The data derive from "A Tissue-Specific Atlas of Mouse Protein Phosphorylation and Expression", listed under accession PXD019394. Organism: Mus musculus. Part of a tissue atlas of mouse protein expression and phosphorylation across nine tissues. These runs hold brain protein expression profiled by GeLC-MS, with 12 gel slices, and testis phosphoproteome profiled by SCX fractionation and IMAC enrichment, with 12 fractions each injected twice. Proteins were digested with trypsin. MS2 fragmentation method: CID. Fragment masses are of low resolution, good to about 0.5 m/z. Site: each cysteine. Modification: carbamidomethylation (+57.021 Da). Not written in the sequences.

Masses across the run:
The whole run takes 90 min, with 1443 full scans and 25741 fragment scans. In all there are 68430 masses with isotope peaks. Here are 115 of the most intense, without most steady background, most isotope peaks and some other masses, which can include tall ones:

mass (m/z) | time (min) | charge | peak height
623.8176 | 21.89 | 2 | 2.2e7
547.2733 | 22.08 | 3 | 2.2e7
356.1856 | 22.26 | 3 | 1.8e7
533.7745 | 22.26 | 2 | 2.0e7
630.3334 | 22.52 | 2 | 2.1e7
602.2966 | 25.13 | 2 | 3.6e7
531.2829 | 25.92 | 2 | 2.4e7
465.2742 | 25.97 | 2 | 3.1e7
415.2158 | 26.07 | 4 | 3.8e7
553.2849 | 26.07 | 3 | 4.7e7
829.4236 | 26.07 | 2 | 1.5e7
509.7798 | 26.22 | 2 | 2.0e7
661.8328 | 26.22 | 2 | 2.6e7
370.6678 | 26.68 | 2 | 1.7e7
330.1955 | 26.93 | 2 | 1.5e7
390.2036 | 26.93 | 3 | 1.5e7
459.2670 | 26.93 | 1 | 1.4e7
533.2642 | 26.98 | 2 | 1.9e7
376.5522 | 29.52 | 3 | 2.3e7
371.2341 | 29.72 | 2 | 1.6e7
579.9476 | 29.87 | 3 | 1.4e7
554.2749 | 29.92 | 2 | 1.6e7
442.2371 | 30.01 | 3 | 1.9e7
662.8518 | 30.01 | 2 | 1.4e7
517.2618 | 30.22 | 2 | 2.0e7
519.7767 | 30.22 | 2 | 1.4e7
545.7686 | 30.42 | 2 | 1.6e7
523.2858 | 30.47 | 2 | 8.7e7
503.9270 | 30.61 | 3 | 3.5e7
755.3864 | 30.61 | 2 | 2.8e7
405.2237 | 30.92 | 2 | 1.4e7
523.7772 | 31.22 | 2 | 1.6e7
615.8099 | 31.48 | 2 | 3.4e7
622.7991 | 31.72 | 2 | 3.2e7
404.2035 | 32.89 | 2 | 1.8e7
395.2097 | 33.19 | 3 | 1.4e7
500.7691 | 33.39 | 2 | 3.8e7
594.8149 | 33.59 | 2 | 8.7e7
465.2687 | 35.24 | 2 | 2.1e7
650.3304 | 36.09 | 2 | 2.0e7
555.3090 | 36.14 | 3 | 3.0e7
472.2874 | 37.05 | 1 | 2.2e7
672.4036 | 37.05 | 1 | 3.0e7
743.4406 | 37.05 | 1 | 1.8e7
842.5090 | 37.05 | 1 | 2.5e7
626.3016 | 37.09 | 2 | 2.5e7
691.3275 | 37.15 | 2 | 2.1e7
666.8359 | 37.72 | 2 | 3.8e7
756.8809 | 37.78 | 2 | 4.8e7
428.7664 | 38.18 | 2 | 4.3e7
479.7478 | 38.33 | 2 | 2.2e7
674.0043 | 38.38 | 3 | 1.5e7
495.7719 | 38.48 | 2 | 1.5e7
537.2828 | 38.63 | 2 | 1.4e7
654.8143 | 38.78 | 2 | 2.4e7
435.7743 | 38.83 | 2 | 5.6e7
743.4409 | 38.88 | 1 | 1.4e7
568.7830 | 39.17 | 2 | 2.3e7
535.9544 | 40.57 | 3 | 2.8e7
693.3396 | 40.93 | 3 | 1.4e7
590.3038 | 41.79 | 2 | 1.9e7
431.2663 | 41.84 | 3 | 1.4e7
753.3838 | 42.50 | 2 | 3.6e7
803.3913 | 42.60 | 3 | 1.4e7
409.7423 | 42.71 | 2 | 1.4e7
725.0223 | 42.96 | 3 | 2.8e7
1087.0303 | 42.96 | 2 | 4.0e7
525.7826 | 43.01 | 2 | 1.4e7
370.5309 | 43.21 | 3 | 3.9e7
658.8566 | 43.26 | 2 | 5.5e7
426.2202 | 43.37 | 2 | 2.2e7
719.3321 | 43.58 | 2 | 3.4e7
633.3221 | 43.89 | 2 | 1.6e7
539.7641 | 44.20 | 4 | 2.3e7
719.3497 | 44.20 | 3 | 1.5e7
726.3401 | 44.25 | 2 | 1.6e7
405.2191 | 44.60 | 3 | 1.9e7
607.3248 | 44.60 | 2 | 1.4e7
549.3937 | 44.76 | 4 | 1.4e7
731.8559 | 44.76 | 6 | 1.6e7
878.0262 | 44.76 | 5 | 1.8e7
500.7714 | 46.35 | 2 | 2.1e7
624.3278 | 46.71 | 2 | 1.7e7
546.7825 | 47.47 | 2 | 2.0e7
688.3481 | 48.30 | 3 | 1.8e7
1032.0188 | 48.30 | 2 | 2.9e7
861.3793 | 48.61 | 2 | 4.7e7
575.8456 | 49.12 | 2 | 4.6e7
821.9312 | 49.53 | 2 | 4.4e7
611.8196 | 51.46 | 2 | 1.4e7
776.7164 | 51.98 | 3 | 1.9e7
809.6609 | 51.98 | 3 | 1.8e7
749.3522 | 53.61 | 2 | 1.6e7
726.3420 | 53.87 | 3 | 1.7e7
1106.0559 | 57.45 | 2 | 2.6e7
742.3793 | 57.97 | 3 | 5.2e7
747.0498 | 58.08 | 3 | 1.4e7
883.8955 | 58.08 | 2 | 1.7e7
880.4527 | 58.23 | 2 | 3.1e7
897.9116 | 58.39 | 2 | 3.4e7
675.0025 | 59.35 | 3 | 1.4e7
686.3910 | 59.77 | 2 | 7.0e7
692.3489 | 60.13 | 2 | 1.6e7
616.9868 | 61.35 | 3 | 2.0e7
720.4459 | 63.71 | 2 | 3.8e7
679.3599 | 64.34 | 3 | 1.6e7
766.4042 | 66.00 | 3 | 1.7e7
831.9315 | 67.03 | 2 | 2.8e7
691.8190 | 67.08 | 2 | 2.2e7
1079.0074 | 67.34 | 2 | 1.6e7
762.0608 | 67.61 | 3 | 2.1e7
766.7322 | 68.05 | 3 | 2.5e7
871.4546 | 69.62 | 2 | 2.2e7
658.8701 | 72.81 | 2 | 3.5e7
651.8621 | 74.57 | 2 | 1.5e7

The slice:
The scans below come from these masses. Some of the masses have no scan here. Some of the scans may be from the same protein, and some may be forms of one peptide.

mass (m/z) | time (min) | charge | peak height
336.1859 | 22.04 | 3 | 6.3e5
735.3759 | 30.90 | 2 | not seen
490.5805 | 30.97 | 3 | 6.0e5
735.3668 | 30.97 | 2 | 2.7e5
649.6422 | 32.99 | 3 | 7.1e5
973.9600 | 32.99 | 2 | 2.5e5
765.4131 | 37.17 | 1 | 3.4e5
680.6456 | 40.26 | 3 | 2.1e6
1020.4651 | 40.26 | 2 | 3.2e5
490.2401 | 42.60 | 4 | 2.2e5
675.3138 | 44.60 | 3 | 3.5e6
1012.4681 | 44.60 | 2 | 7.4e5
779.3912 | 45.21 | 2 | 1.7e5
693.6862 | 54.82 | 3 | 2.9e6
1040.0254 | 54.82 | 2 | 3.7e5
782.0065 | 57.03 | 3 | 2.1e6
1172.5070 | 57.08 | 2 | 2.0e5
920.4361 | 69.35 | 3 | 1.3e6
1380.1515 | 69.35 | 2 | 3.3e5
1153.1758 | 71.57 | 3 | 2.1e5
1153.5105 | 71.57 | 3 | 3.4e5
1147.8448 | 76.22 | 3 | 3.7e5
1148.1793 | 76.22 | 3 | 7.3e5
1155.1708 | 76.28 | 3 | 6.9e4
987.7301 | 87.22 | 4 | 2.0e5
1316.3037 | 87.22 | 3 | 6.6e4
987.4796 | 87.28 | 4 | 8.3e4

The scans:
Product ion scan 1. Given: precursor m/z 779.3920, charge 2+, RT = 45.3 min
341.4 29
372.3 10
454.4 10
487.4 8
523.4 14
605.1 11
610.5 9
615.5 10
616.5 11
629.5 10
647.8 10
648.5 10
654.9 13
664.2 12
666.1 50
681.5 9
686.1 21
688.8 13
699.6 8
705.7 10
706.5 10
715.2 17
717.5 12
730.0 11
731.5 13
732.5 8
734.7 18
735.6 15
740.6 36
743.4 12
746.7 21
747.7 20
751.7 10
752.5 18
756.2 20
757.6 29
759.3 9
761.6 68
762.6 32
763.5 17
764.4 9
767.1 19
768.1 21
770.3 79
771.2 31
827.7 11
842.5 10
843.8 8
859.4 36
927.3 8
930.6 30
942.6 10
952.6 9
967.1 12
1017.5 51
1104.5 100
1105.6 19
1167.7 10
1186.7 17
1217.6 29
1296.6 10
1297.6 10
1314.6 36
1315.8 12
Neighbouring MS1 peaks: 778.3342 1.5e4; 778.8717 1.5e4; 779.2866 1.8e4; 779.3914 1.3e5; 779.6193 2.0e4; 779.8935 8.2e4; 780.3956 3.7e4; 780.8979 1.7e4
Putative peptide: INLLSSAQDEDQPK [99%]
Source protein: DmX-like protein 2 (Dmxl2, Q8BPN8)
Identified fragments: {"341.4": "b3+", "372.3": "y3+", "454.4": "b4+", "487.4": "y4+", "523.4": "b5-H2O+", "610.5": "b6-H2O+", "666.1": "y12++", "681.5": "b7-H2O+", "699.6": "b7+", "731.5": "y6+", "770.3": "prec-H2O++", "827.7": "b8+", "859.4": "y7+", "930.6": "y8+", "942.6": "b9+", "1017.5": "y9+", "1104.5": "y10+", "1105.6": "y10+ 13C", "1186.7": "b11+", "1217.6": "y11+", "1296.6": "b12-H2O+", "1314.6": "b12+"}

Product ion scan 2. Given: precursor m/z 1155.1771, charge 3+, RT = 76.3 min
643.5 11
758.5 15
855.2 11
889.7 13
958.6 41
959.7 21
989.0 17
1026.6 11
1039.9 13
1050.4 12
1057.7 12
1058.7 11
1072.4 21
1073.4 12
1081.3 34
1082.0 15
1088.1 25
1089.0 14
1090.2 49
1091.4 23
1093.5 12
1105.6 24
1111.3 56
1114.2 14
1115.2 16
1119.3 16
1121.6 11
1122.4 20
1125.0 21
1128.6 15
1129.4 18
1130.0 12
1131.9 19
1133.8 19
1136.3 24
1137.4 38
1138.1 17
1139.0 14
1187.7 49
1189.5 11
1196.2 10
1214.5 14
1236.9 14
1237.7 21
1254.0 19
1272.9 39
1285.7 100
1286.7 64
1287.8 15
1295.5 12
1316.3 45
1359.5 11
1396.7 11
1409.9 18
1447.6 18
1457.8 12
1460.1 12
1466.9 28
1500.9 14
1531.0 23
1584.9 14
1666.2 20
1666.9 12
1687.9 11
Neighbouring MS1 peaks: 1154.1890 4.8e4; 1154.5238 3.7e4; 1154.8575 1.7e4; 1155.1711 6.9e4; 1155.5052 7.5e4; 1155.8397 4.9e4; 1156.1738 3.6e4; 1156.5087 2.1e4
Putative peptide: SDGGSGADWSAVTSSQFDWSQPMVTVDEEPLR plus a sodium ion in place of a proton (+21.982 Da), site not determined [40%] / other [60%]
Source protein: DmX-like protein 2 (Dmxl2, Q8BPN8), if the peptide is right
Identified fragments: {"643.5": "y5+ or y11++", "758.5": "y6+", "889.7": "b18++", "958.6": "y8+", "959.7": "y8+ 13C", "1050.4": "y17++", "1057.7": "y9+", "1072.4": "b12-H2O+", "1073.4": "b12-H2O+ 13C", "1081.3": "b21-H2O++", "1090.2": "b21++", "1093.5": "y18++", "1137.4": "y19++", "1187.7": "y20++", "1254.0": "b24++", "1272.9": "y22++", "1285.7": "y11+", "1286.7": "y11+ 13C", "1316.3": "y23++", "1396.7": "y12-NH3+", "1466.9": "y25++ or b28-H2O++", "1500.9": "y13+", "1531.0": "y27++"}

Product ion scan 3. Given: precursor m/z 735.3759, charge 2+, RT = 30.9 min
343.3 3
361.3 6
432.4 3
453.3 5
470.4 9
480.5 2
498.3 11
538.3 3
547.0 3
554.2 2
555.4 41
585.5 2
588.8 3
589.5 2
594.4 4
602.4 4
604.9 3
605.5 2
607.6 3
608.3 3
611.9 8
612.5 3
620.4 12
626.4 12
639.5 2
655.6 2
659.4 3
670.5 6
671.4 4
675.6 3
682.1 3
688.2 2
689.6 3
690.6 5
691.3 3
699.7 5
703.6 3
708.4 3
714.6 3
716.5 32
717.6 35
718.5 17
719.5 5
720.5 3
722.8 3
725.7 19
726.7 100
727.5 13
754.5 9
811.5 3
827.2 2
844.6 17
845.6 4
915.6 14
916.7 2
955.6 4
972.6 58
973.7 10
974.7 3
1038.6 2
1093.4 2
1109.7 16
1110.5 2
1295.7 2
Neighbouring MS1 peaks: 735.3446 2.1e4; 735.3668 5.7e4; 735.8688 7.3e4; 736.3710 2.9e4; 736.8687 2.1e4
Putative peptide: CSLHGAQGGGLASVR [90%]
Source protein: DmX-like protein 2 (Dmxl2, Q8BPN8)
Identified fragments: {"432.4": "y4+", "470.4": "a4+", "498.3": "b4+", "555.4": "b5+ or y12++", "585.5": "y6-NH3+", "602.4": "y6+", "608.3": "b6-H2O+", "611.9": "y13++", "626.4": "b6+", "655.6": "y14++", "659.4": "y7+", "716.5": "y8+", "726.7": "prec-H2O++", "754.5": "b7+", "811.5": "b8+", "844.6": "y9+", "845.6": "y9+ 13C", "915.6": "y10+", "916.7": "y10+ 13C", "955.6": "y11-NH3+", "972.6": "y11+", "973.7": "y11+ 13C", "1038.6": "b11+", "1109.7": "y12+ or b12+", "1295.7": "b14+"}

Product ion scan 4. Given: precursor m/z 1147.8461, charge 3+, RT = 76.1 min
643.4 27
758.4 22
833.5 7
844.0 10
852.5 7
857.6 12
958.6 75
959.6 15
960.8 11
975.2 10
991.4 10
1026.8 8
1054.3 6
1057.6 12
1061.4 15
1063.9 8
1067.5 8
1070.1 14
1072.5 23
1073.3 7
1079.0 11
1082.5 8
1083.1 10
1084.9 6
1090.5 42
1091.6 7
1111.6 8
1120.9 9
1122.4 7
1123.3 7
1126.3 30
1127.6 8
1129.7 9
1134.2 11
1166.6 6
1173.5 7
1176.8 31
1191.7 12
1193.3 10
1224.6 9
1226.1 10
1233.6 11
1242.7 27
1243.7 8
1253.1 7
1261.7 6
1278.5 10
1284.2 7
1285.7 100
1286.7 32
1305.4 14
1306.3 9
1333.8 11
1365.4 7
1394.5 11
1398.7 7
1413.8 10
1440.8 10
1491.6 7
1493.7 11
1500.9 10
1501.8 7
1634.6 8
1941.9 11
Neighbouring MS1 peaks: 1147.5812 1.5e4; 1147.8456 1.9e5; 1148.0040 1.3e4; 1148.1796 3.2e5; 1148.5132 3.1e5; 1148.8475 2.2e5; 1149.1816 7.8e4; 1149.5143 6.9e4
Putative peptide: SDGGSGADWSAVTSSQFDWSQPMVTVDEEPLR [99%]
Source protein: DmX-like protein 2 (Dmxl2, Q8BPN8)
Identified fragments: {"643.4": "y5+", "758.4": "y6+", "833.5": "b9+", "844.0": "y14++", "857.6": "y7+", "958.6": "y8+", "959.6": "y8+ 13C", "975.2": "y16++", "991.4": "b11+", "1057.6": "y9+", "1070.1": "b21-H2O++", "1072.5": "b12-H2O+", "1079.0": "b21++", "1082.5": "y18++", "1090.5": "b12+", "1091.6": "b12+ 13C", "1126.3": "y19++", "1127.6": "b22++", "1173.5": "b13-H2O+", "1176.8": "y20++", "1191.7": "b13+", "1193.3": "b23++", "1226.1": "y21++", "1233.6": "b24-H2O++", "1242.7": "b24++", "1261.7": "y22++", "1278.5": "b14+", "1284.2": "b25-H2O++", "1285.7": "y11+", "1286.7": "y11+ 13C", "1305.4": "y23++", "1333.8": "b26-H2O++", "1413.8": "y12+", "1493.7": "b16+", "1500.9": "y13+", "1501.8": "y13+ 13C", "1634.6": "b31++", "1941.9": "b19+"}

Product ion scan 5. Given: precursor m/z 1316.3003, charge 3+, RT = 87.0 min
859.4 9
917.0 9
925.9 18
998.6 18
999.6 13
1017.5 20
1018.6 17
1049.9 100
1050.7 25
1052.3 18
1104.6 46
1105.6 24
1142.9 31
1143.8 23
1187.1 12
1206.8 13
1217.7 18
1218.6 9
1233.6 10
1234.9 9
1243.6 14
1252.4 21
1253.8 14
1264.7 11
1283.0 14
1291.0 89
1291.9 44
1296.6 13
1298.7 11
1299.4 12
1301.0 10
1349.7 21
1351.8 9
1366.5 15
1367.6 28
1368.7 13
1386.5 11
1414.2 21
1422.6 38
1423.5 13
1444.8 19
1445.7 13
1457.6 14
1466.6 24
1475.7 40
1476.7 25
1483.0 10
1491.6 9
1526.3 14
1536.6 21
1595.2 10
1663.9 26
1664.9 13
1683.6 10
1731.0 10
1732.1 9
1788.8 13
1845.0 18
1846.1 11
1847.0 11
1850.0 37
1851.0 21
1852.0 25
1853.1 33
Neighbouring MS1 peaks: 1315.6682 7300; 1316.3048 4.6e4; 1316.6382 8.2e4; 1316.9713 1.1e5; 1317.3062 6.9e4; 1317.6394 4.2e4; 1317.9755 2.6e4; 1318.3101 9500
Compared with scan 1, the neutral mass is about 2389.11 Da heavier. Recurring here: scan 1's y7+, y9+, y10+ and y11+.
Putative peptide: TESIEEHATPNSAPAQWPGVSSLINLLSSAQDEDQPK [90%]
Source protein: DmX-like protein 2 (Dmxl2, Q8BPN8)
Identified fragments: {"859.4": "y7+", "998.6": "b9+", "999.6": "b9+ 13C", "1017.5": "y9+", "1049.9": "y20++", "1052.3": "b20++", "1104.6": "y10+", "1105.6": "y10+ 13C", "1142.9": "y21++", "1206.8": "y22++", "1217.7": "y11+", "1218.6": "y11+ 13C", "1252.4": "b24++", "1283.0": "y36+++", "1291.0": "y24++", "1296.6": "b12+", "1367.6": "b13+", "1368.7": "b13+ 13C", "1422.6": "b27++", "1444.8": "y13+", "1445.7": "y13+ 13C", "1663.9": "b16+", "1664.9": "b16+ 13C", "1731.0": "b33++", "1845.0": "y17+", "1846.1": "y17+ 13C", "1850.0": "b17+", "1851.0": "b17+ 13C"}

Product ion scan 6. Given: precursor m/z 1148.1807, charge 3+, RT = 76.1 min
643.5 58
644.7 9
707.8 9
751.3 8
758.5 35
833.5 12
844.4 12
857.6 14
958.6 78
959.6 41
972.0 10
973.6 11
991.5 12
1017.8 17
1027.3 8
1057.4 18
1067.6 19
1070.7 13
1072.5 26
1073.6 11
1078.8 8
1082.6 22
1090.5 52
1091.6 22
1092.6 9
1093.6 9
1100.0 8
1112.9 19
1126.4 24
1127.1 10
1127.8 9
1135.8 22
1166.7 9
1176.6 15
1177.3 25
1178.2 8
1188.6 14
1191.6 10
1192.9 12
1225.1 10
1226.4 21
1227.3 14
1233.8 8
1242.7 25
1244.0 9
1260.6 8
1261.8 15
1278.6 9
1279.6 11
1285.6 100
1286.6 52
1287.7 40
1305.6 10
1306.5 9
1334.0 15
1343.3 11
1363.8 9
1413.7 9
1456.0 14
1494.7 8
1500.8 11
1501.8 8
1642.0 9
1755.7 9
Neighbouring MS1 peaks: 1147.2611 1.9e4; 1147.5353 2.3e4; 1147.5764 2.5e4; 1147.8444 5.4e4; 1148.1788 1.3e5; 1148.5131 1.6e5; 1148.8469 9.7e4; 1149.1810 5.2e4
Putative peptide: SDGGSGADWSAVTSSQFDWSQPMVTVDEEPLR isolated at M+1 [85%] / other [15%]
Source protein: DmX-like protein 2 (Dmxl2, Q8BPN8)
Identified fragments: {"643.5": "y5+", "644.7": "y5+ 13C", "758.5": "y6+", "833.5": "b9+", "857.6": "y7+", "958.6": "y8+", "959.6": "y8+ 13C", "991.5": "b11+", "1057.4": "y9+", "1072.5": "b12-H2O+", "1073.6": "b12-H2O+ 13C", "1082.6": "y18++", "1090.5": "b12+", "1091.6": "b12+ 13C", "1126.4": "y19++", "1127.8": "b22++", "1176.6": "y20++", "1188.6": "y10+", "1191.6": "b13+", "1226.4": "y21++", "1233.8": "b24-H2O++", "1242.7": "b24++", "1260.6": "b14-H2O+", "1261.8": "y22++", "1278.6": "b14+", "1285.6": "y11+", "1286.6": "y11+ 13C", "1305.6": "y23++", "1413.7": "y12+", "1456.0": "y25++ or b28-H2O++", "1500.8": "y13+", "1501.8": "y13+ 13C", "1755.7": "b18+"}

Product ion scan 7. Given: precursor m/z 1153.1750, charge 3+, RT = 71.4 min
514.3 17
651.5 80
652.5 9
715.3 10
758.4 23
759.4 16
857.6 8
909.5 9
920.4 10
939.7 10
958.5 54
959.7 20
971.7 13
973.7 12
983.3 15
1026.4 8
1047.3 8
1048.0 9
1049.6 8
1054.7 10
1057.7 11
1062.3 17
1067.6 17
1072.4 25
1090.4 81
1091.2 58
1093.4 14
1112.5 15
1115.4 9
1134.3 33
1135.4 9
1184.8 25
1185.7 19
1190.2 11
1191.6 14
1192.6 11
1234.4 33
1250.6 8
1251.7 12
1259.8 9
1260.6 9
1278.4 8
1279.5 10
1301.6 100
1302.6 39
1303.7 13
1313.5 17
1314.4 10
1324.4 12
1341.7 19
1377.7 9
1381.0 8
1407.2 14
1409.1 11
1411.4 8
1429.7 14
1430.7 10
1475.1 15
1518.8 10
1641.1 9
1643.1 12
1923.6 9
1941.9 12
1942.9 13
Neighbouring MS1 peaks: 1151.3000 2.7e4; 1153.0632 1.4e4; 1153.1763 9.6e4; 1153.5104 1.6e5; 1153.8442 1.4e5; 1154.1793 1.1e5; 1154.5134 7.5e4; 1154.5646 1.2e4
Compared with scan 4, this peptide measures about 15.99 Da heavier. The peaks in common include scan 4's b12+, b13+, b14+, b19+, y6+, y8+ and y9+. Moved by the same mass, divided by the ion's charge: scan 4's b24++ to 1250.6, y11+ to 1301.6, y12+ to 1429.7, y16++ to 983.3, y19++ to 1134.3.
Putative peptide: SDGGSGADWSAVTSSQFDWSQPM(+15.99)VTVDEEPLR [99%]
Source protein: DmX-like protein 2 (Dmxl2, Q8BPN8)
Identified fragments: {"514.3": "y4+", "651.5": "y11++", "715.3": "y12++", "758.4": "y6+", "909.5": "y15++", "920.4": "b10+", "958.5": "y8+", "959.7": "y8+ 13C", "971.7": "b19++", "983.3": "y16++", "1047.3": "y17++", "1057.7": "y9+", "1072.4": "b12-H2O+", "1090.4": "b12+", "1091.2": "b12+ 13C", "1134.3": "y19++", "1184.8": "y20++", "1191.6": "b13+", "1192.6": "b13+ 13C", "1234.4": "y21++", "1250.6": "b24++", "1260.6": "b14-H2O+ or y22-H2O++", "1278.4": "b14+", "1301.6": "y11+", "1302.6": "y11+ 13C", "1313.5": "y23++", "1341.7": "b26-H2O++", "1429.7": "y12+", "1430.7": "y12+ 13C", "1518.8": "y27-H2O++", "1941.9": "b19+", "1942.9": "b19+ 13C"}

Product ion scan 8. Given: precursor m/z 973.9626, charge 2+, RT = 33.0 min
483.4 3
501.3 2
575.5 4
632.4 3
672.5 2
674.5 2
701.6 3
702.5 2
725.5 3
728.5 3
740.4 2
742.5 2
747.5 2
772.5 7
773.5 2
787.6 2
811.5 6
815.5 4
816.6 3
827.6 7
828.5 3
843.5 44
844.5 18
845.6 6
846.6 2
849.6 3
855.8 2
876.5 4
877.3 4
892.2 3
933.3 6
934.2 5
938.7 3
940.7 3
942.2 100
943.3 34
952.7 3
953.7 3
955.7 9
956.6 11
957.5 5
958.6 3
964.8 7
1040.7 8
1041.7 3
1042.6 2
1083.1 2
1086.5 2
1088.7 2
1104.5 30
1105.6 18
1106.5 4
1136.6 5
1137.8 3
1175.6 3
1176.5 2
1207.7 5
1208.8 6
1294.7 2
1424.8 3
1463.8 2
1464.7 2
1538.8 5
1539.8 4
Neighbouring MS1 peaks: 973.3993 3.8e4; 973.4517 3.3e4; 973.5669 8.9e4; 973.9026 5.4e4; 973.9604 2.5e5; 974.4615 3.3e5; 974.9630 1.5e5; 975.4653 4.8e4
Putative peptide: RQSESIAAPPVASEDM(+15.99)DK [99%]
Source protein: DmX-like protein 2 (Dmxl2, Q8BPN8)
Identified fragments: {"483.4": "b4-H2O+", "501.3": "b4+", "740.4": "y6+", "772.5": "b7+", "773.5": "b7+ 13C", "811.5": "y7+", "815.5": "a8+", "843.5": "b8+", "844.5": "b8+ 13C", "940.7": "b9+", "1086.5": "y10-H2O+", "1104.5": "y10+", "1105.6": "y10+ 13C", "1136.6": "b11+", "1137.8": "b11+ 13C", "1175.6": "y11+", "1176.5": "y11+ 13C", "1207.7": "b12+", "1294.7": "b13+", "1538.8": "b15+", "1539.8": "b15+ 13C"}

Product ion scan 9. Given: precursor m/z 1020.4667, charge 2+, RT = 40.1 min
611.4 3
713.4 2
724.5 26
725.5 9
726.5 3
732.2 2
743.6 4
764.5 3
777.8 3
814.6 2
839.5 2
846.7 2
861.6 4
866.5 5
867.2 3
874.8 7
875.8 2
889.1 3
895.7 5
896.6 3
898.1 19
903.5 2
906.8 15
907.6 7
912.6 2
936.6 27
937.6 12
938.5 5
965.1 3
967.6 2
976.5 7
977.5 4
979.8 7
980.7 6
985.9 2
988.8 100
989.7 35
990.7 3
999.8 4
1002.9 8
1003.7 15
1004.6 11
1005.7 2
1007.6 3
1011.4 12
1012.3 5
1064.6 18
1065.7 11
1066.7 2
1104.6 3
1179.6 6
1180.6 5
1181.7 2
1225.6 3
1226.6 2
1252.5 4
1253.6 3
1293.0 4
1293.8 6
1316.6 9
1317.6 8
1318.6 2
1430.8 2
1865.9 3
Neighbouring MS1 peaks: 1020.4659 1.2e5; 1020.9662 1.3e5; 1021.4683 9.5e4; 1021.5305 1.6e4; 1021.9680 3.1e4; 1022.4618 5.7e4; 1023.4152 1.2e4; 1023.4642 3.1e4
Putative peptide: LDQEEM(+15.99)VDKPDIGSYER [99%]
Source protein: DmX-like protein 2 (Dmxl2, Q8BPN8)
Identified fragments: {"611.4": "y5+", "713.4": "y12++", "724.5": "y6+", "725.5": "y6+ 13C", "839.5": "y7+", "861.6": "b7+", "906.8": "y15++", "936.6": "y8+", "937.6": "y8+ 13C", "976.5": "b8+", "977.5": "b8+ 13C", "1011.4": "prec-H2O++", "1064.6": "y9+", "1065.7": "y9+ 13C", "1104.6": "b9+", "1179.6": "y10+", "1180.6": "y10+ 13C", "1316.6": "b11+", "1317.6": "b11+ 13C", "1865.9": "b16+"}

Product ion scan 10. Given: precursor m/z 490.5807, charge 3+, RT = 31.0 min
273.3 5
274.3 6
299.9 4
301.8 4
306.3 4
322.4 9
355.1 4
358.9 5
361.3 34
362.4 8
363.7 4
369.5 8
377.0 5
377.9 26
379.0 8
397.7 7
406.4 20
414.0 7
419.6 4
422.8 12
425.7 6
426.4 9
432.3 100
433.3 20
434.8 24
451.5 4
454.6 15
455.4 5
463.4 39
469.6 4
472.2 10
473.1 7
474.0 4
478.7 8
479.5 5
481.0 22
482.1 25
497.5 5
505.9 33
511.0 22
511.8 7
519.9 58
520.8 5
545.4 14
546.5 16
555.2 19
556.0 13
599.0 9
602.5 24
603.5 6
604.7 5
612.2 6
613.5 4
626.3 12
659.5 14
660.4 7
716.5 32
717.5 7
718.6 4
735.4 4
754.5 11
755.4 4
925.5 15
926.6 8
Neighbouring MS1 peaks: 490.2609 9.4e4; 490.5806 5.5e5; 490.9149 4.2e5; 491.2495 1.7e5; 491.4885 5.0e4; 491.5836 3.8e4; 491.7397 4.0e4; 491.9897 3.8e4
Same neutral mass as scan 3, in a different charge state and at about the same time. Shared peaks include that scan's b6+, b7+, y4+, y6+, y7+ and y8+.
Putative peptide: CSLHGAQGGGLASVR [99%]
Source protein: DmX-like protein 2 (Dmxl2, Q8BPN8)
Identified fragments: {"274.3": "y2+", "301.8": "y6++", "358.9": "y8++", "361.3": "y3+", "362.4": "y3+ 13C", "377.9": "b7++", "406.4": "b8++", "422.8": "y9++", "432.3": "y4+", "433.3": "y4+ 13C", "434.8": "b9++", "463.4": "b10++", "511.0": "b11-H2O++", "519.9": "b11++", "545.4": "y5+", "546.5": "b12-H2O++ or y12-H2O++", "599.0": "b13++", "602.5": "y6+", "603.5": "y6+ 13C", "626.3": "b6+", "659.5": "y7+", "660.4": "y7+ 13C", "716.5": "y8+", "717.5": "y8+ 13C", "754.5": "b7+", "755.4": "b7+ 13C", "925.5": "b10+", "926.6": "b10+ 13C"}

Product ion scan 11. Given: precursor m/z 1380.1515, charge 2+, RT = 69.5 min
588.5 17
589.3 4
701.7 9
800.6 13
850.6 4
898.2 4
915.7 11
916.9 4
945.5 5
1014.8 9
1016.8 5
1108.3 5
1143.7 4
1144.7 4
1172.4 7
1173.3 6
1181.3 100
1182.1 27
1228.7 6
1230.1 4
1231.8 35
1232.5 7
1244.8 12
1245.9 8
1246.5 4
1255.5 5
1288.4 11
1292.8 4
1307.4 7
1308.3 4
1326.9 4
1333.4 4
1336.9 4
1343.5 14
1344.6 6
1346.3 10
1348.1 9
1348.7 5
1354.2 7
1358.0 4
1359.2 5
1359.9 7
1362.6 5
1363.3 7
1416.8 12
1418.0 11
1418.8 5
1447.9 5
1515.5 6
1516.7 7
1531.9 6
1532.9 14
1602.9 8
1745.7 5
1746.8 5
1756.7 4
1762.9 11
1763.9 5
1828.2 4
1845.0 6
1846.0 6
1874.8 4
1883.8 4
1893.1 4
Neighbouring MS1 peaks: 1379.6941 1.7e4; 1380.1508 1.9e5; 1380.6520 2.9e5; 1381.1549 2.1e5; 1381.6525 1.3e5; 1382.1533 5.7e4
Putative peptide: ALLTPQDEECADGDTEVDVIAEQLK [99%]
Source protein: DmX-like protein 2 (Dmxl2, Q8BPN8)
Identified fragments: {"588.5": "y5+", "701.7": "y6+", "800.6": "y7+", "850.6": "b8-H2O+", "915.7": "y8+", "916.9": "y8+ 13C", "1014.8": "y9+", "1143.7": "y10+", "1181.3": "y21++", "1228.7": "b11+", "1231.8": "y22++", "1244.8": "y11+", "1245.9": "y11+ 13C", "1288.4": "y23++", "1343.5": "b12+", "1344.6": "b12+ 13C", "1359.9": "y12+", "1416.8": "y13+", "1531.9": "y14+", "1602.9": "y15+", "1762.9": "y16+", "1763.9": "y16+ 13C", "1845.0": "b17+", "1846.0": "b17+ 13C"}

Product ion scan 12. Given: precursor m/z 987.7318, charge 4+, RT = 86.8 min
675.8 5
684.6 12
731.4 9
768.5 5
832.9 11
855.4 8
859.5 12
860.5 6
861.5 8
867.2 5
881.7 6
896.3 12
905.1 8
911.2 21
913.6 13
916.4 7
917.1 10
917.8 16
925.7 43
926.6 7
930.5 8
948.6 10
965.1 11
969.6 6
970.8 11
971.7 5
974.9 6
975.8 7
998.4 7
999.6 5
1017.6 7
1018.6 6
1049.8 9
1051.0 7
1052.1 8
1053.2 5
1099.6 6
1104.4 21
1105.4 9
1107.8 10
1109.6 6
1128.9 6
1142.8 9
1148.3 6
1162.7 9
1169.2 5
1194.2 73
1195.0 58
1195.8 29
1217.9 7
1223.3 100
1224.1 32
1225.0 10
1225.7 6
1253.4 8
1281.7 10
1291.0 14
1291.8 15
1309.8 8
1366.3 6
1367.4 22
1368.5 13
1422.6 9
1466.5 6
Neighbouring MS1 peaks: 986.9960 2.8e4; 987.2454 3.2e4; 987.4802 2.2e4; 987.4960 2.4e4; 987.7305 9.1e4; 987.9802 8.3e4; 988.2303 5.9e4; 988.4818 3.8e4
Putative peptide: TESIEEHATPNSAPAQWPGVSSLINLLSSAQDEDQPK isolated at M+1 [45%] / TESIEEHATPN(+0.98)SAPAQWPGVSSLINLLSSAQDEDQPK [25%] / TESIEEHATPNSAPAQWPGVSSLIN(+0.98)LLSSAQDEDQPK [10%] / TESIEEHATPNSAPAQ(+0.98)WPGVSSLINLLSSAQDEDQPK [5%] / other [15%]
Source protein: DmX-like protein 2 (Dmxl2, Q8BPN8)
Identified fragments, taking the likeliest candidate: {"684.6": "b13++", "731.4": "y6+", "859.5": "y7+", "860.5": "y7+ 13C", "925.7": "b17++", "930.5": "y8+", "998.4": "b9+", "1049.8": "y20++", "1052.1": "b20++", "1104.4": "y10+", "1105.4": "y10+ 13C", "1142.8": "y21++", "1281.7": "y24-H2O++", "1291.0": "y24++", "1367.4": "b13+", "1368.5": "b13+ 13C", "1422.6": "b27++"}

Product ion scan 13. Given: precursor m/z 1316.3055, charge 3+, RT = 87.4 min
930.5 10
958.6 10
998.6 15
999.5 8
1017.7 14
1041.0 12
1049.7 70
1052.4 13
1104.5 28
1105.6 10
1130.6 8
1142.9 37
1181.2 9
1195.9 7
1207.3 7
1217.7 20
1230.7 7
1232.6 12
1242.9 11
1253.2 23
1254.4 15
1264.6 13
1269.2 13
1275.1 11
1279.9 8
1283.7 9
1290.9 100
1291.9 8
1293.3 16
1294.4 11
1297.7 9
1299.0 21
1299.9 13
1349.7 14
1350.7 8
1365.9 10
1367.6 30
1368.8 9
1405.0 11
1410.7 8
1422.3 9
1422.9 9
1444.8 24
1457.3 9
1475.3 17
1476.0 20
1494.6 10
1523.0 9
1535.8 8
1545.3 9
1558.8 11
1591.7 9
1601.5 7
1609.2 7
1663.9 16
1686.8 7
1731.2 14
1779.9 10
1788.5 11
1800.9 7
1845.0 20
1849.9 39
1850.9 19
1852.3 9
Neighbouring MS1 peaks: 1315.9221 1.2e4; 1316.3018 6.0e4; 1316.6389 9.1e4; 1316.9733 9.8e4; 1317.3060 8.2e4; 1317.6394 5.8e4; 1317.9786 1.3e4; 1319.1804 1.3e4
Same precursor as scan 5 and at about the same time. Recurring here: that scan's b33++, y10+, y11+, y13+, y17+, y20++, y21++ and y24++.
Putative peptide: TESIEEHATPNSAPAQWPGVSSLINLLSSAQDEDQPK [90%]
Source protein: DmX-like protein 2 (Dmxl2, Q8BPN8)
Identified fragments: {"930.5": "y8+", "998.6": "b9+", "1049.7": "y20++", "1052.4": "b20++", "1104.5": "y10+", "1105.6": "y10+ 13C", "1142.9": "y21++", "1195.9": "b23++", "1217.7": "y11+", "1290.9": "y24++", "1349.7": "b13-H2O+", "1365.9": "b26++", "1367.6": "b13+", "1368.8": "b13+ 13C", "1422.3": "b27++", "1444.8": "y13+", "1475.3": "y28++", "1535.8": "b15+", "1609.2": "b31++", "1663.9": "b16+", "1731.2": "b33++", "1788.5": "b34++", "1845.0": "y17+", "1849.9": "b17+", "1850.9": "b17+ 13C"}

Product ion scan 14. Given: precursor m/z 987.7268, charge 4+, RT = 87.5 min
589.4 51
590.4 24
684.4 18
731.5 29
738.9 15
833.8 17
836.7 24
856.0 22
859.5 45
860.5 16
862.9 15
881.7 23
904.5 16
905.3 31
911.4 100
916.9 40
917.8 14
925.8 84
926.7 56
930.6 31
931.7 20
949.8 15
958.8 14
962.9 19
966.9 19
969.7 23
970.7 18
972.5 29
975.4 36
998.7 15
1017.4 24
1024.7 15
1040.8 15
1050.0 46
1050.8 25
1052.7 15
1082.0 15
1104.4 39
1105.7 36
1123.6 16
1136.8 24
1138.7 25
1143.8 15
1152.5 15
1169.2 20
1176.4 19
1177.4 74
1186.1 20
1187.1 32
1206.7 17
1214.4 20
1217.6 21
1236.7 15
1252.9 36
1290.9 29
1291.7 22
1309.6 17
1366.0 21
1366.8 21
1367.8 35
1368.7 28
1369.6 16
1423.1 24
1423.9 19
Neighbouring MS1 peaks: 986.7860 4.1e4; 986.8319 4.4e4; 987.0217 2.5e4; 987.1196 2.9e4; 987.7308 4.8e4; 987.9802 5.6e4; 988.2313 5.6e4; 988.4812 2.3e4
Putative peptide: TESIEEHATPN(+0.98)SAPAQWPGVSSLINLLSSAQDEDQPK [35%] / TESIEEHATPNSAPAQWPGVSSLIN(+0.98)LLSSAQDEDQPK [20%] / TESIEEHATPNSAPAQ(+0.98)WPGVSSLINLLSSAQDEDQPK [15%] / other [30%]
Localization is not certain.
Source protein: DmX-like protein 2 (Dmxl2, Q8BPN8), if the peptide is right
Identified fragments, taking the likeliest candidate: {"731.5": "y6+", "859.5": "y7+", "860.5": "y7+ 13C", "930.6": "y8+", "931.7": "y8+ 13C", "972.5": "y18++", "998.7": "b9+", "1017.4": "y9+", "1050.0": "y20++", "1052.7": "b20++", "1104.4": "y10+", "1187.1": "b23-H2O++", "1206.7": "y22++", "1217.6": "y11+", "1252.9": "b24++", "1290.9": "y24++", "1423.1": "b27++"}

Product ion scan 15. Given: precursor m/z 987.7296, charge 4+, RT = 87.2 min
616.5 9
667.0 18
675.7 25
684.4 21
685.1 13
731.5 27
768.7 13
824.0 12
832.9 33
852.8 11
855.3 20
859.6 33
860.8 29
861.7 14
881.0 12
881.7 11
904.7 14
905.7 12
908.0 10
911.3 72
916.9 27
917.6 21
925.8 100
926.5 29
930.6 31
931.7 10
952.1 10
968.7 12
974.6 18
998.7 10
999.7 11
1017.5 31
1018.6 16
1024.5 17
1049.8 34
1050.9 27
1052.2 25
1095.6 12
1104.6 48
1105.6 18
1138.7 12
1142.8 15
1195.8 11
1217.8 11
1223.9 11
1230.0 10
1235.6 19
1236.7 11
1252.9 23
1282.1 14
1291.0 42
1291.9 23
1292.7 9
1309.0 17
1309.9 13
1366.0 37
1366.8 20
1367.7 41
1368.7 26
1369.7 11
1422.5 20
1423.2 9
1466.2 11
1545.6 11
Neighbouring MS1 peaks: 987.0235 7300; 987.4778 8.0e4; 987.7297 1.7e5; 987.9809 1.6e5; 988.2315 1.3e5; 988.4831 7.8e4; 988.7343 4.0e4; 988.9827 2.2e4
Putative peptide: TESIEEHATPN(+0.98)SAPAQWPGVSSLINLLSSAQDEDQPK [40%] / TESIEEHATPNSAPAQWPGVSSLINLLSSAQDEDQPK isolated at M+1 [25%] / TESIEEHATPNSAPAQ(+0.98)WPGVSSLINLLSSAQDEDQPK [15%] / TESIEEHATPNSAPAQWPGVSSLIN(+0.98)LLSSAQDEDQPK [10%]
A deamidated peptide is hard to tell from a heavier isotope of the unmodified one.
Source protein: DmX-like protein 2 (Dmxl2, Q8BPN8)
Identified fragments, taking the likeliest candidate: {"616.5": "y5+", "731.5": "y6+", "832.9": "b16++", "859.6": "y7+", "930.6": "y8+", "931.7": "y8+ 13C", "974.6": "b18++", "998.7": "b9+", "1017.5": "y9+", "1018.6": "y9+ 13C", "1049.8": "y20++", "1095.6": "b10+", "1104.6": "y10+", "1105.6": "y10+ 13C", "1142.8": "y21++", "1217.8": "y11+", "1252.9": "b24++", "1291.0": "y24++", "1366.0": "b26++", "1545.6": "b30++"}

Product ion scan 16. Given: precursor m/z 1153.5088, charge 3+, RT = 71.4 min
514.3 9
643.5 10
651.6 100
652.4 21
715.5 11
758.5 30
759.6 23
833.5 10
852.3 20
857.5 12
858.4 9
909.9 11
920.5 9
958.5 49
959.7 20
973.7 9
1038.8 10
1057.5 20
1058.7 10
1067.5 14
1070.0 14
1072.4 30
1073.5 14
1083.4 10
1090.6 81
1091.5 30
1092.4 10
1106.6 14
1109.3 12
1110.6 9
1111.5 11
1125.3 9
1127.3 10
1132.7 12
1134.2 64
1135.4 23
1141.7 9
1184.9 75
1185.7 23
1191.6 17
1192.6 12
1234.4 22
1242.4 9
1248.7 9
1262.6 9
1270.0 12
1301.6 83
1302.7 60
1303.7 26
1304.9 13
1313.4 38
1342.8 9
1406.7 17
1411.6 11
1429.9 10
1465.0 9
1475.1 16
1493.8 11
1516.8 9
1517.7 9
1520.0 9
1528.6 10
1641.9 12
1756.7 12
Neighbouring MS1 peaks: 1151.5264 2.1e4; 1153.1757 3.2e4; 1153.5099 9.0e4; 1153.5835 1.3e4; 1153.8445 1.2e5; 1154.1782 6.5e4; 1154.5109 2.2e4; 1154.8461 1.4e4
Putative peptide: SDGGSGADWSAVTSSQ(+0.98)FDWSQPM(+15.99)VTVDEEPLR [40%] / SDGGSGADWSAVTSSQFDWSQ(+0.98)PM(+15.99)VTVDEEPLR [20%] / SDGGSGADWSAVTSSQFDWSQPM(+15.99)VTVDEEPLR isolated at M+1 [20%] / other [20%]
Source protein: DmX-like protein 2 (Dmxl2, Q8BPN8), if the peptide is right
Identified fragments, taking the likeliest candidate: {"514.3": "y4+ or b7-H2O+", "643.5": "y5+", "651.6": "y11++", "715.5": "y12++", "758.5": "y6+", "833.5": "b9+", "857.5": "y7+", "920.5": "b10+", "958.5": "y8+", "959.7": "y8+ 13C", "1057.5": "y9+", "1058.7": "y9+ 13C", "1072.4": "b12-H2O+", "1073.5": "b12-H2O+ 13C", "1090.6": "b12+", "1091.5": "b12+ 13C", "1134.2": "y19++", "1184.9": "y20++", "1191.6": "b13+", "1192.6": "b13+ 13C", "1301.6": "y11+ or b25++", "1313.4": "y23++", "1406.7": "y24++", "1429.9": "y12+", "1516.8": "y13+", "1517.7": "y13+ 13C", "1528.6": "y27++ or b29-H2O++", "1641.9": "b17+", "1756.7": "b18+"}

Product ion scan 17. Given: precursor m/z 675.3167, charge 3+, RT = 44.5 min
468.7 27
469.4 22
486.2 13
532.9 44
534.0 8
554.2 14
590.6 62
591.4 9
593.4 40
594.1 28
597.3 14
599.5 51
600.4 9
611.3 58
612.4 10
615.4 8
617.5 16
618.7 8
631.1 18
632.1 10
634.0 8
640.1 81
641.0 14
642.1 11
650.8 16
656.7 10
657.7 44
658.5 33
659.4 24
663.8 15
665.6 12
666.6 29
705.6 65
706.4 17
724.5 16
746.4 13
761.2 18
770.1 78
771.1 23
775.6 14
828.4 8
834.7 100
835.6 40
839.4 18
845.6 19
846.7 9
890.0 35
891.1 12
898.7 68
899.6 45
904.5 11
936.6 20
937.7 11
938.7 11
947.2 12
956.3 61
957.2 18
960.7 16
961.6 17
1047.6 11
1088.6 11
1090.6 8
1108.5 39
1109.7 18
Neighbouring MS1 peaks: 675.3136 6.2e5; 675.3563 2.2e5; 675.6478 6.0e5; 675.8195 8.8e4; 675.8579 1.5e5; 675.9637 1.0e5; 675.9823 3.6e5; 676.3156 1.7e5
Compared with scan 9, the neutral mass is about 15.99 Da lighter. The peaks in common include that scan's y5+, y6+, y7+ and y8+. Moved by the same mass, divided by the ion's charge: scan 9's b7+ to 845.6, b9+ to 1088.6, y12++ to 705.6, y15++ to 898.7.
Putative peptide: LDQEEMVDKPDIGSYER [99%]
Source protein: DmX-like protein 2 (Dmxl2, Q8BPN8)
Identified fragments: {"486.2": "b4+", "532.9": "y9++", "590.6": "y10++", "593.4": "b10++", "597.3": "b5-H2O+", "599.5": "y15+++", "611.3": "y5+", "612.4": "y5+ 13C", "615.4": "b5+", "640.1": "y11++", "650.8": "b11++", "705.6": "y12++", "724.5": "y6+", "746.4": "b6+", "770.1": "y13++", "834.7": "y14++", "839.4": "y7+", "845.6": "b7+", "846.7": "b7+ 13C", "898.7": "y15++", "936.6": "y8+", "937.7": "y8+ 13C", "956.3": "y16++", "1088.6": "b9+"}

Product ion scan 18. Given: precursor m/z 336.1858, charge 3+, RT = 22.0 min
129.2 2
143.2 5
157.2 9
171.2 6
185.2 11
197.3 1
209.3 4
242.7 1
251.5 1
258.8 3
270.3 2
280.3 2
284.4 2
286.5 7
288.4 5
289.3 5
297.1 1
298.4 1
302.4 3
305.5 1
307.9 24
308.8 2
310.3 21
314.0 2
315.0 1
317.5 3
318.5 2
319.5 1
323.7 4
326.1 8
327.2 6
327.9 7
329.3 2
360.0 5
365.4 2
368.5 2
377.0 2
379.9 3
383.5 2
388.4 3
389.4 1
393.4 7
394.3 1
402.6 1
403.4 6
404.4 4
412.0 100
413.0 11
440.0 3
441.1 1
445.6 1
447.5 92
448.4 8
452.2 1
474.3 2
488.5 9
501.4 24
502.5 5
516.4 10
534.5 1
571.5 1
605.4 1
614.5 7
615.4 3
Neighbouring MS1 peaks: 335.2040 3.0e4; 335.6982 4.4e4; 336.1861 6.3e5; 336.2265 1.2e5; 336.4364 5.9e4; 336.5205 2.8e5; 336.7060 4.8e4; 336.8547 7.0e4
Putative peptide: LAAHPLN(+0.98)NR [55%] / LAAHPLNN(+0.98)R [10%] / other [35%]
Localization is not certain.
Source protein: DmX-like protein 2 (Dmxl2, Q8BPN8), if the peptide is right
Identified fragments, taking the likeliest candidate: {"157.2": "a2+ or y1-H2O+", "185.2": "b2+", "302.4": "b6++", "307.9": "y5++", "360.0": "b7++", "393.4": "b4+", "394.3": "b4+ 13C", "412.0": "y7++", "447.5": "y8++", "614.5": "y5+", "615.4": "y5+ 13C"}

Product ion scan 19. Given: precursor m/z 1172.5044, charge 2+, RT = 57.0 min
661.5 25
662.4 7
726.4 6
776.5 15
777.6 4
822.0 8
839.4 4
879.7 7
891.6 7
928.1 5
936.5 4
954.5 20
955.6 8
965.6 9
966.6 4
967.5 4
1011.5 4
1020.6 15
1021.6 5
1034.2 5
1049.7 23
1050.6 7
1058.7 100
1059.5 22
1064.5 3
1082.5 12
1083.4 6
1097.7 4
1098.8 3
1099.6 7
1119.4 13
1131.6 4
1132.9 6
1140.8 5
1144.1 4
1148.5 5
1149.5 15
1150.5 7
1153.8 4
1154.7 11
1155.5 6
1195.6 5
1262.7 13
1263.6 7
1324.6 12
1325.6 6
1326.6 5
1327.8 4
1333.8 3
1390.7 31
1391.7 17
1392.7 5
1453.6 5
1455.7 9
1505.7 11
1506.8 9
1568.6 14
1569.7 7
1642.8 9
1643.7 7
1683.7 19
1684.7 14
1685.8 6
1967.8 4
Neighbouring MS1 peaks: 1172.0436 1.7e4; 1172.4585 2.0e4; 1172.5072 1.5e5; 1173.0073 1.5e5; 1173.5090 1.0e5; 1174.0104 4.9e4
Putative peptide: LDWGDDHDGALEEDDGGGLVMK [99%]
Source protein: DmX-like protein 2 (Dmxl2, Q8BPN8)
Identified fragments: {"661.5": "y7+", "662.4": "y7+ 13C", "776.5": "y8+", "777.6": "y8+ 13C", "822.0": "y16++", "839.4": "b7+", "879.7": "y17++", "891.6": "y9+", "936.5": "b8-H2O+", "954.5": "b8+", "955.6": "b8+ 13C", "965.6": "y19++", "1011.5": "b9+", "1020.6": "y10+", "1021.6": "y10+ 13C", "1049.7": "y20-H2O++", "1058.7": "y20++", "1064.5": "b10-H2O+", "1082.5": "b10+", "1083.4": "b10+ 13C", "1131.6": "y11-H2O+", "1149.5": "y11+", "1150.5": "y11+ 13C", "1195.6": "b11+", "1262.7": "y12+", "1263.6": "y12+ 13C", "1324.6": "b12+", "1325.6": "b12+ 13C", "1333.8": "y13+", "1390.7": "y14+", "1391.7": "y14+ 13C", "1453.6": "b13+", "1505.7": "y15+", "1506.8": "y15+ 13C", "1568.6": "b14+", "1569.7": "b14+ 13C", "1642.8": "y16+", "1643.7": "y16+ 13C", "1683.7": "b15+", "1684.7": "b15+ 13C", "1967.8": "b19+"}

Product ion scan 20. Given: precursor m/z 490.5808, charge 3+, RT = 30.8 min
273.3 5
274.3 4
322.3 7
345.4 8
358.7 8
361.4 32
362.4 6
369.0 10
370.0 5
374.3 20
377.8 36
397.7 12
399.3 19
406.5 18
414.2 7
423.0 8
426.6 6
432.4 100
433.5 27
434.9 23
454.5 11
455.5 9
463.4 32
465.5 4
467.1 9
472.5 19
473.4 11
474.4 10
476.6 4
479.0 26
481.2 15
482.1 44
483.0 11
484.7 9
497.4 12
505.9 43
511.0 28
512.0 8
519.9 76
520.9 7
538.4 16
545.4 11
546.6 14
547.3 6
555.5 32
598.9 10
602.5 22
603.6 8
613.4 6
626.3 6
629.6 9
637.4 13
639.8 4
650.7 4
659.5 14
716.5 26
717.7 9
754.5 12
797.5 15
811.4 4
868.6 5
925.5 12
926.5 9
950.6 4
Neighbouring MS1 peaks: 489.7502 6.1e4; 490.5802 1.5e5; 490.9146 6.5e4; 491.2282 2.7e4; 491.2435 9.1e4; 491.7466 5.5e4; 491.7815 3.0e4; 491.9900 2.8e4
The same precursor as scan 10 and at about the same time. Shared peaks include that scan's b13++, y3+, y4+, y5+, y6+, y7+, y8+ and y9++.
Putative peptide: CSLHGAQGGGLASVR [99%]
Source protein: DmX-like protein 2 (Dmxl2, Q8BPN8)
Identified fragments: {"273.3": "y5++", "361.4": "y3+", "362.4": "y3+ 13C", "369.0": "b7-H2O++", "377.8": "b7++", "406.5": "b8++", "423.0": "y9++", "432.4": "y4+", "433.5": "y4+ 13C", "434.9": "b9++", "454.5": "b10-H2O++", "463.4": "b10++", "484.7": "prec-H2O+++", "511.0": "b11-H2O++", "519.9": "b11++", "545.4": "y5+", "546.6": "b12-H2O++ or y12-H2O++", "555.5": "y12++ or b12++", "598.9": "b13++", "602.5": "y6+", "603.6": "y6+ 13C", "626.3": "b6+", "659.5": "y7+", "716.5": "y8+", "717.7": "y8+ 13C", "754.5": "b7+", "811.4": "b8+", "868.6": "b9+", "925.5": "b10+"}

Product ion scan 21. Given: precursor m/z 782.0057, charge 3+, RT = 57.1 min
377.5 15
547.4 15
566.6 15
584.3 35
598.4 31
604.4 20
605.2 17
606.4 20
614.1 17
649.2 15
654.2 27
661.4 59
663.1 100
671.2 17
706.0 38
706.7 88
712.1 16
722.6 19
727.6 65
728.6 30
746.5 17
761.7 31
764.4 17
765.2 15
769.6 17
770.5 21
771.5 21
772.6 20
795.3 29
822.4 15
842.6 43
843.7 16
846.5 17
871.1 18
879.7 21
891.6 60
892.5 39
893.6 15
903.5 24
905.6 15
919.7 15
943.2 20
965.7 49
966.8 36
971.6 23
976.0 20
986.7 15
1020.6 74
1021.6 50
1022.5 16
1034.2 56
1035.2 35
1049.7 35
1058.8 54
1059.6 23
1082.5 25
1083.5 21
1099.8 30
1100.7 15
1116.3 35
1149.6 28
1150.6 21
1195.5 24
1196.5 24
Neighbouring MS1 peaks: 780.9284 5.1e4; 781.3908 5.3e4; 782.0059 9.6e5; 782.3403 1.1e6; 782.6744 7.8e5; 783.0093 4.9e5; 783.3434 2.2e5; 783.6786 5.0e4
Same neutral mass as scan 19, at another charge and at about the same time. Shared peaks include that scan's b11+, y7+, y9+, y10+, y11+, y17++, y19++ and y20++.
Putative peptide: LDWGDDHDGALEEDDGGGLVMK [99%]
Source protein: DmX-like protein 2 (Dmxl2, Q8BPN8)
Identified fragments: {"377.5": "y3+", "547.4": "y5+", "598.4": "b11++", "604.4": "y6+", "661.4": "y7+", "663.1": "b12++", "727.6": "b13++", "842.6": "b15++", "879.7": "y17++", "891.6": "y9+", "892.5": "y9+ 13C", "965.7": "y19++", "1020.6": "y10+", "1021.6": "y10+ 13C", "1034.2": "b20++", "1058.8": "y20++", "1082.5": "b10+", "1083.5": "b10+ 13C", "1099.8": "b21++", "1116.3": "y21++", "1149.6": "y11+", "1150.6": "y11+ 13C", "1195.5": "b11+"}

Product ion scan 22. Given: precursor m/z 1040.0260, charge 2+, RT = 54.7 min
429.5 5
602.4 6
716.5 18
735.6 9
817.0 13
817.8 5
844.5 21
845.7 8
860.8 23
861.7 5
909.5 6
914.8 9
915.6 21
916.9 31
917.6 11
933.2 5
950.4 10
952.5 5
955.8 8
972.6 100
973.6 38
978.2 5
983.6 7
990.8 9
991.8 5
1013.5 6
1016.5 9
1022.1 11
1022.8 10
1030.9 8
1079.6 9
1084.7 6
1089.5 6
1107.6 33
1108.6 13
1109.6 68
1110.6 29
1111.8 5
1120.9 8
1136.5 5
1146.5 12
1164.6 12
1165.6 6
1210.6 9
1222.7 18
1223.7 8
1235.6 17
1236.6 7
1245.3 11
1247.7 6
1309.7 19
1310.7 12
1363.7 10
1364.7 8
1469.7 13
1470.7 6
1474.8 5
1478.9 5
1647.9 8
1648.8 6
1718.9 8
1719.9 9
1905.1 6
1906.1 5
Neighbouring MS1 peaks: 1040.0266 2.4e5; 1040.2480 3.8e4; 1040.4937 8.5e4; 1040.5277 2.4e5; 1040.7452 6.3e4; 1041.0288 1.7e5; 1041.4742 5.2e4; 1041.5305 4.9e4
Against scan 3, the neutral mass is about 609.30 Da heavier. The peaks in common include that scan's y6+, y8+, y9+, y10+ and y11+. Shifted by that mass: scan 3's b4+ to 1107.6 (b9+ here), b6+ to 1235.6 (b11+ here), b7+ to 1363.7 (b12+ here), b11+ to 1647.9 (b16+ here), b14+ to 1905.1 (b19+ here).
Putative peptide: VFLSYCSLHGAQGGGLASVR [99%]
Source protein: DmX-like protein 2 (Dmxl2, Q8BPN8)
Identified fragments: {"602.4": "y6+", "716.5": "y8+", "735.6": "y15++", "817.0": "y16++", "844.5": "y9+", "845.7": "y9+ 13C", "860.8": "y17++", "915.6": "y10+", "916.9": "y18++", "952.5": "b8-H2O+", "972.6": "y11+", "973.6": "y11+ 13C", "990.8": "y19++", "1030.9": "prec-H2O++", "1079.6": "a9+", "1089.5": "b9-H2O+", "1107.6": "b9+", "1108.6": "b9+ 13C", "1109.6": "y12+", "1110.6": "y12+ 13C", "1164.6": "b10+", "1165.6": "b10+ 13C", "1222.7": "y13+", "1223.7": "y13+ 13C", "1235.6": "b11+", "1236.6": "b11+ 13C", "1309.7": "y14+", "1310.7": "y14+ 13C", "1363.7": "b12+", "1364.7": "b12+ 13C", "1469.7": "y15+", "1470.7": "y15+ 13C", "1647.9": "b16+", "1648.8": "b16+ 13C", "1718.9": "b17+", "1719.9": "y17+", "1905.1": "b19+", "1906.1": "b19+ 13C"}

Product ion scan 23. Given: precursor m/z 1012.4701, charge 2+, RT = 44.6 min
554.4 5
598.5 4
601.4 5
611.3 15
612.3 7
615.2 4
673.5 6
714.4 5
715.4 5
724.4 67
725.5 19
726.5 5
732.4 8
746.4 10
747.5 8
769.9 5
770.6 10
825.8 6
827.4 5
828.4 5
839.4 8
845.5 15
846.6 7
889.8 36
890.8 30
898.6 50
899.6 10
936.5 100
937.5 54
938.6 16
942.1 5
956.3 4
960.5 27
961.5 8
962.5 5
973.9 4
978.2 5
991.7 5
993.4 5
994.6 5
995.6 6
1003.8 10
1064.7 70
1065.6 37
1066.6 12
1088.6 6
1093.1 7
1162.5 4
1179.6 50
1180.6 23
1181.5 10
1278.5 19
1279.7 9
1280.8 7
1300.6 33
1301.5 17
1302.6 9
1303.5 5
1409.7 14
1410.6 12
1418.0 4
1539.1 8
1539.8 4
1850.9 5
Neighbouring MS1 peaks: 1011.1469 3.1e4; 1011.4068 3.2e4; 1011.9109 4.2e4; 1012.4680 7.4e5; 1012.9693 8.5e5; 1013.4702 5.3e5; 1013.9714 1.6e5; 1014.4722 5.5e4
Same neutral mass as scan 17, in a different charge state and at about the same time. Shared peaks include scan 17's b7+, b9+, y5+, y6+, y7+, y8+, y13++ and y15++.
Putative peptide: LDQEEMVDKPDIGSYER [99%]
Source protein: DmX-like protein 2 (Dmxl2, Q8BPN8)
Identified fragments: {"554.4": "y4+", "611.3": "y5+", "612.3": "y5+ 13C", "615.2": "b5+", "724.4": "y6+", "725.5": "y6+ 13C", "746.4": "b6+", "769.9": "y13++", "827.4": "b7-H2O+", "839.4": "y7+", "845.5": "b7+", "846.6": "b7+ 13C", "898.6": "y15++", "936.5": "y8+", "937.5": "y8+ 13C", "960.5": "b8+", "961.5": "b8+ 13C", "1003.8": "prec-H2O++", "1064.7": "y9+", "1065.6": "y9+ 13C", "1088.6": "b9+", "1162.5": "y10-NH3+", "1179.6": "y10+", "1180.6": "y10+ 13C", "1278.5": "y11+", "1279.7": "y11+ 13C", "1300.6": "b11+", "1301.5": "b11+ 13C", "1409.7": "y12+", "1410.6": "y12+ 13C", "1539.8": "b14-H2O+"}

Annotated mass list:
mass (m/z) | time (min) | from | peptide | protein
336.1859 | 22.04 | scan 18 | LAAHPLN(+0.98)NR (uncertain) | Dmxl2, if the peptide is right
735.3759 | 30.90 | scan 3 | CSLHGAQGGGLASVR | Dmxl2
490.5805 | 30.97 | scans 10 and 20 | CSLHGAQGGGLASVR | Dmxl2
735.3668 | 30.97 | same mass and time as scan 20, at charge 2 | CSLHGAQGGGLASVR | Dmxl2
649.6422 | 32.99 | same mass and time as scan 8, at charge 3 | RQSESIAAPPVASEDM(+15.99)DK | Dmxl2
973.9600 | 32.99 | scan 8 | RQSESIAAPPVASEDM(+15.99)DK | Dmxl2
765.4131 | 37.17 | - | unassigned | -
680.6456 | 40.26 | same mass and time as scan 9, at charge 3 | LDQEEM(+15.99)VDKPDIGSYER | Dmxl2
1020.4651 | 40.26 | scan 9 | LDQEEM(+15.99)VDKPDIGSYER | Dmxl2
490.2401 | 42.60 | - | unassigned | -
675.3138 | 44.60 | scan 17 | LDQEEMVDKPDIGSYER | Dmxl2
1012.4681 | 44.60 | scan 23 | LDQEEMVDKPDIGSYER | Dmxl2
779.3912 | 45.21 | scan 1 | INLLSSAQDEDQPK | Dmxl2
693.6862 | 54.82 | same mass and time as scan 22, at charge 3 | VFLSYCSLHGAQGGGLASVR | Dmxl2
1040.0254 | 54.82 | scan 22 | VFLSYCSLHGAQGGGLASVR | Dmxl2
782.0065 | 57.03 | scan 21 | LDWGDDHDGALEEDDGGGLVMK | Dmxl2
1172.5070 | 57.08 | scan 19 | LDWGDDHDGALEEDDGGGLVMK | Dmxl2
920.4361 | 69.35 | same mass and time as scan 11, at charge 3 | ALLTPQDEECADGDTEVDVIAEQLK | Dmxl2
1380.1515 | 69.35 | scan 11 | ALLTPQDEECADGDTEVDVIAEQLK | Dmxl2
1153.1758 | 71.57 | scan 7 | SDGGSGADWSAVTSSQFDWSQPM(+15.99)VTVDEEPLR | Dmxl2
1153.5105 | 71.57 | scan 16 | SDGGSGADWSAVTSSQ(+0.98)FDWSQPM(+15.99)VTVDEEPLR (only a guess) | Dmxl2, if the peptide is right
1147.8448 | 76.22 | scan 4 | SDGGSGADWSAVTSSQFDWSQPMVTVDEEPLR | Dmxl2
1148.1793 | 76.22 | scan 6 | SDGGSGADWSAVTSSQFDWSQPMVTVDEEPLR isolated at M+1 | Dmxl2
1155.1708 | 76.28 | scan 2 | SDGGSGADWSAVTSSQFDWSQPMVTVDEEPLR with a sodium ion in place of a proton (+21.982 Da) (unlocalised) (only a guess) | Dmxl2, if the peptide is right
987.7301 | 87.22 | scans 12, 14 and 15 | TESIEEHATPNSAPAQWPGVSSLINLLSSAQDEDQPK isolated at M+1 (modification uncertain) | Dmxl2
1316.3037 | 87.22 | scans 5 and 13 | TESIEEHATPNSAPAQWPGVSSLINLLSSAQDEDQPK | Dmxl2
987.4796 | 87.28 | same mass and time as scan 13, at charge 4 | TESIEEHATPNSAPAQWPGVSSLINLLSSAQDEDQPK | Dmxl2

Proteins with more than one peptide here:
- Scans 1, 3, 4, 5, 6, 7, 8, 9, 10, 11, 12, 13, 15, 17, 19, 20, 21, 22 and 23: 9 peptides of DmX-like protein 2 (Dmxl2, Q8BPN8). These scans cover residues 1943-1996, 2014-2038, 2105-2121, 2152-2171, 2298-2334 and 2392-2409 of its 3032 residues. Scans 2, 14, 16 and 18 may belong here too.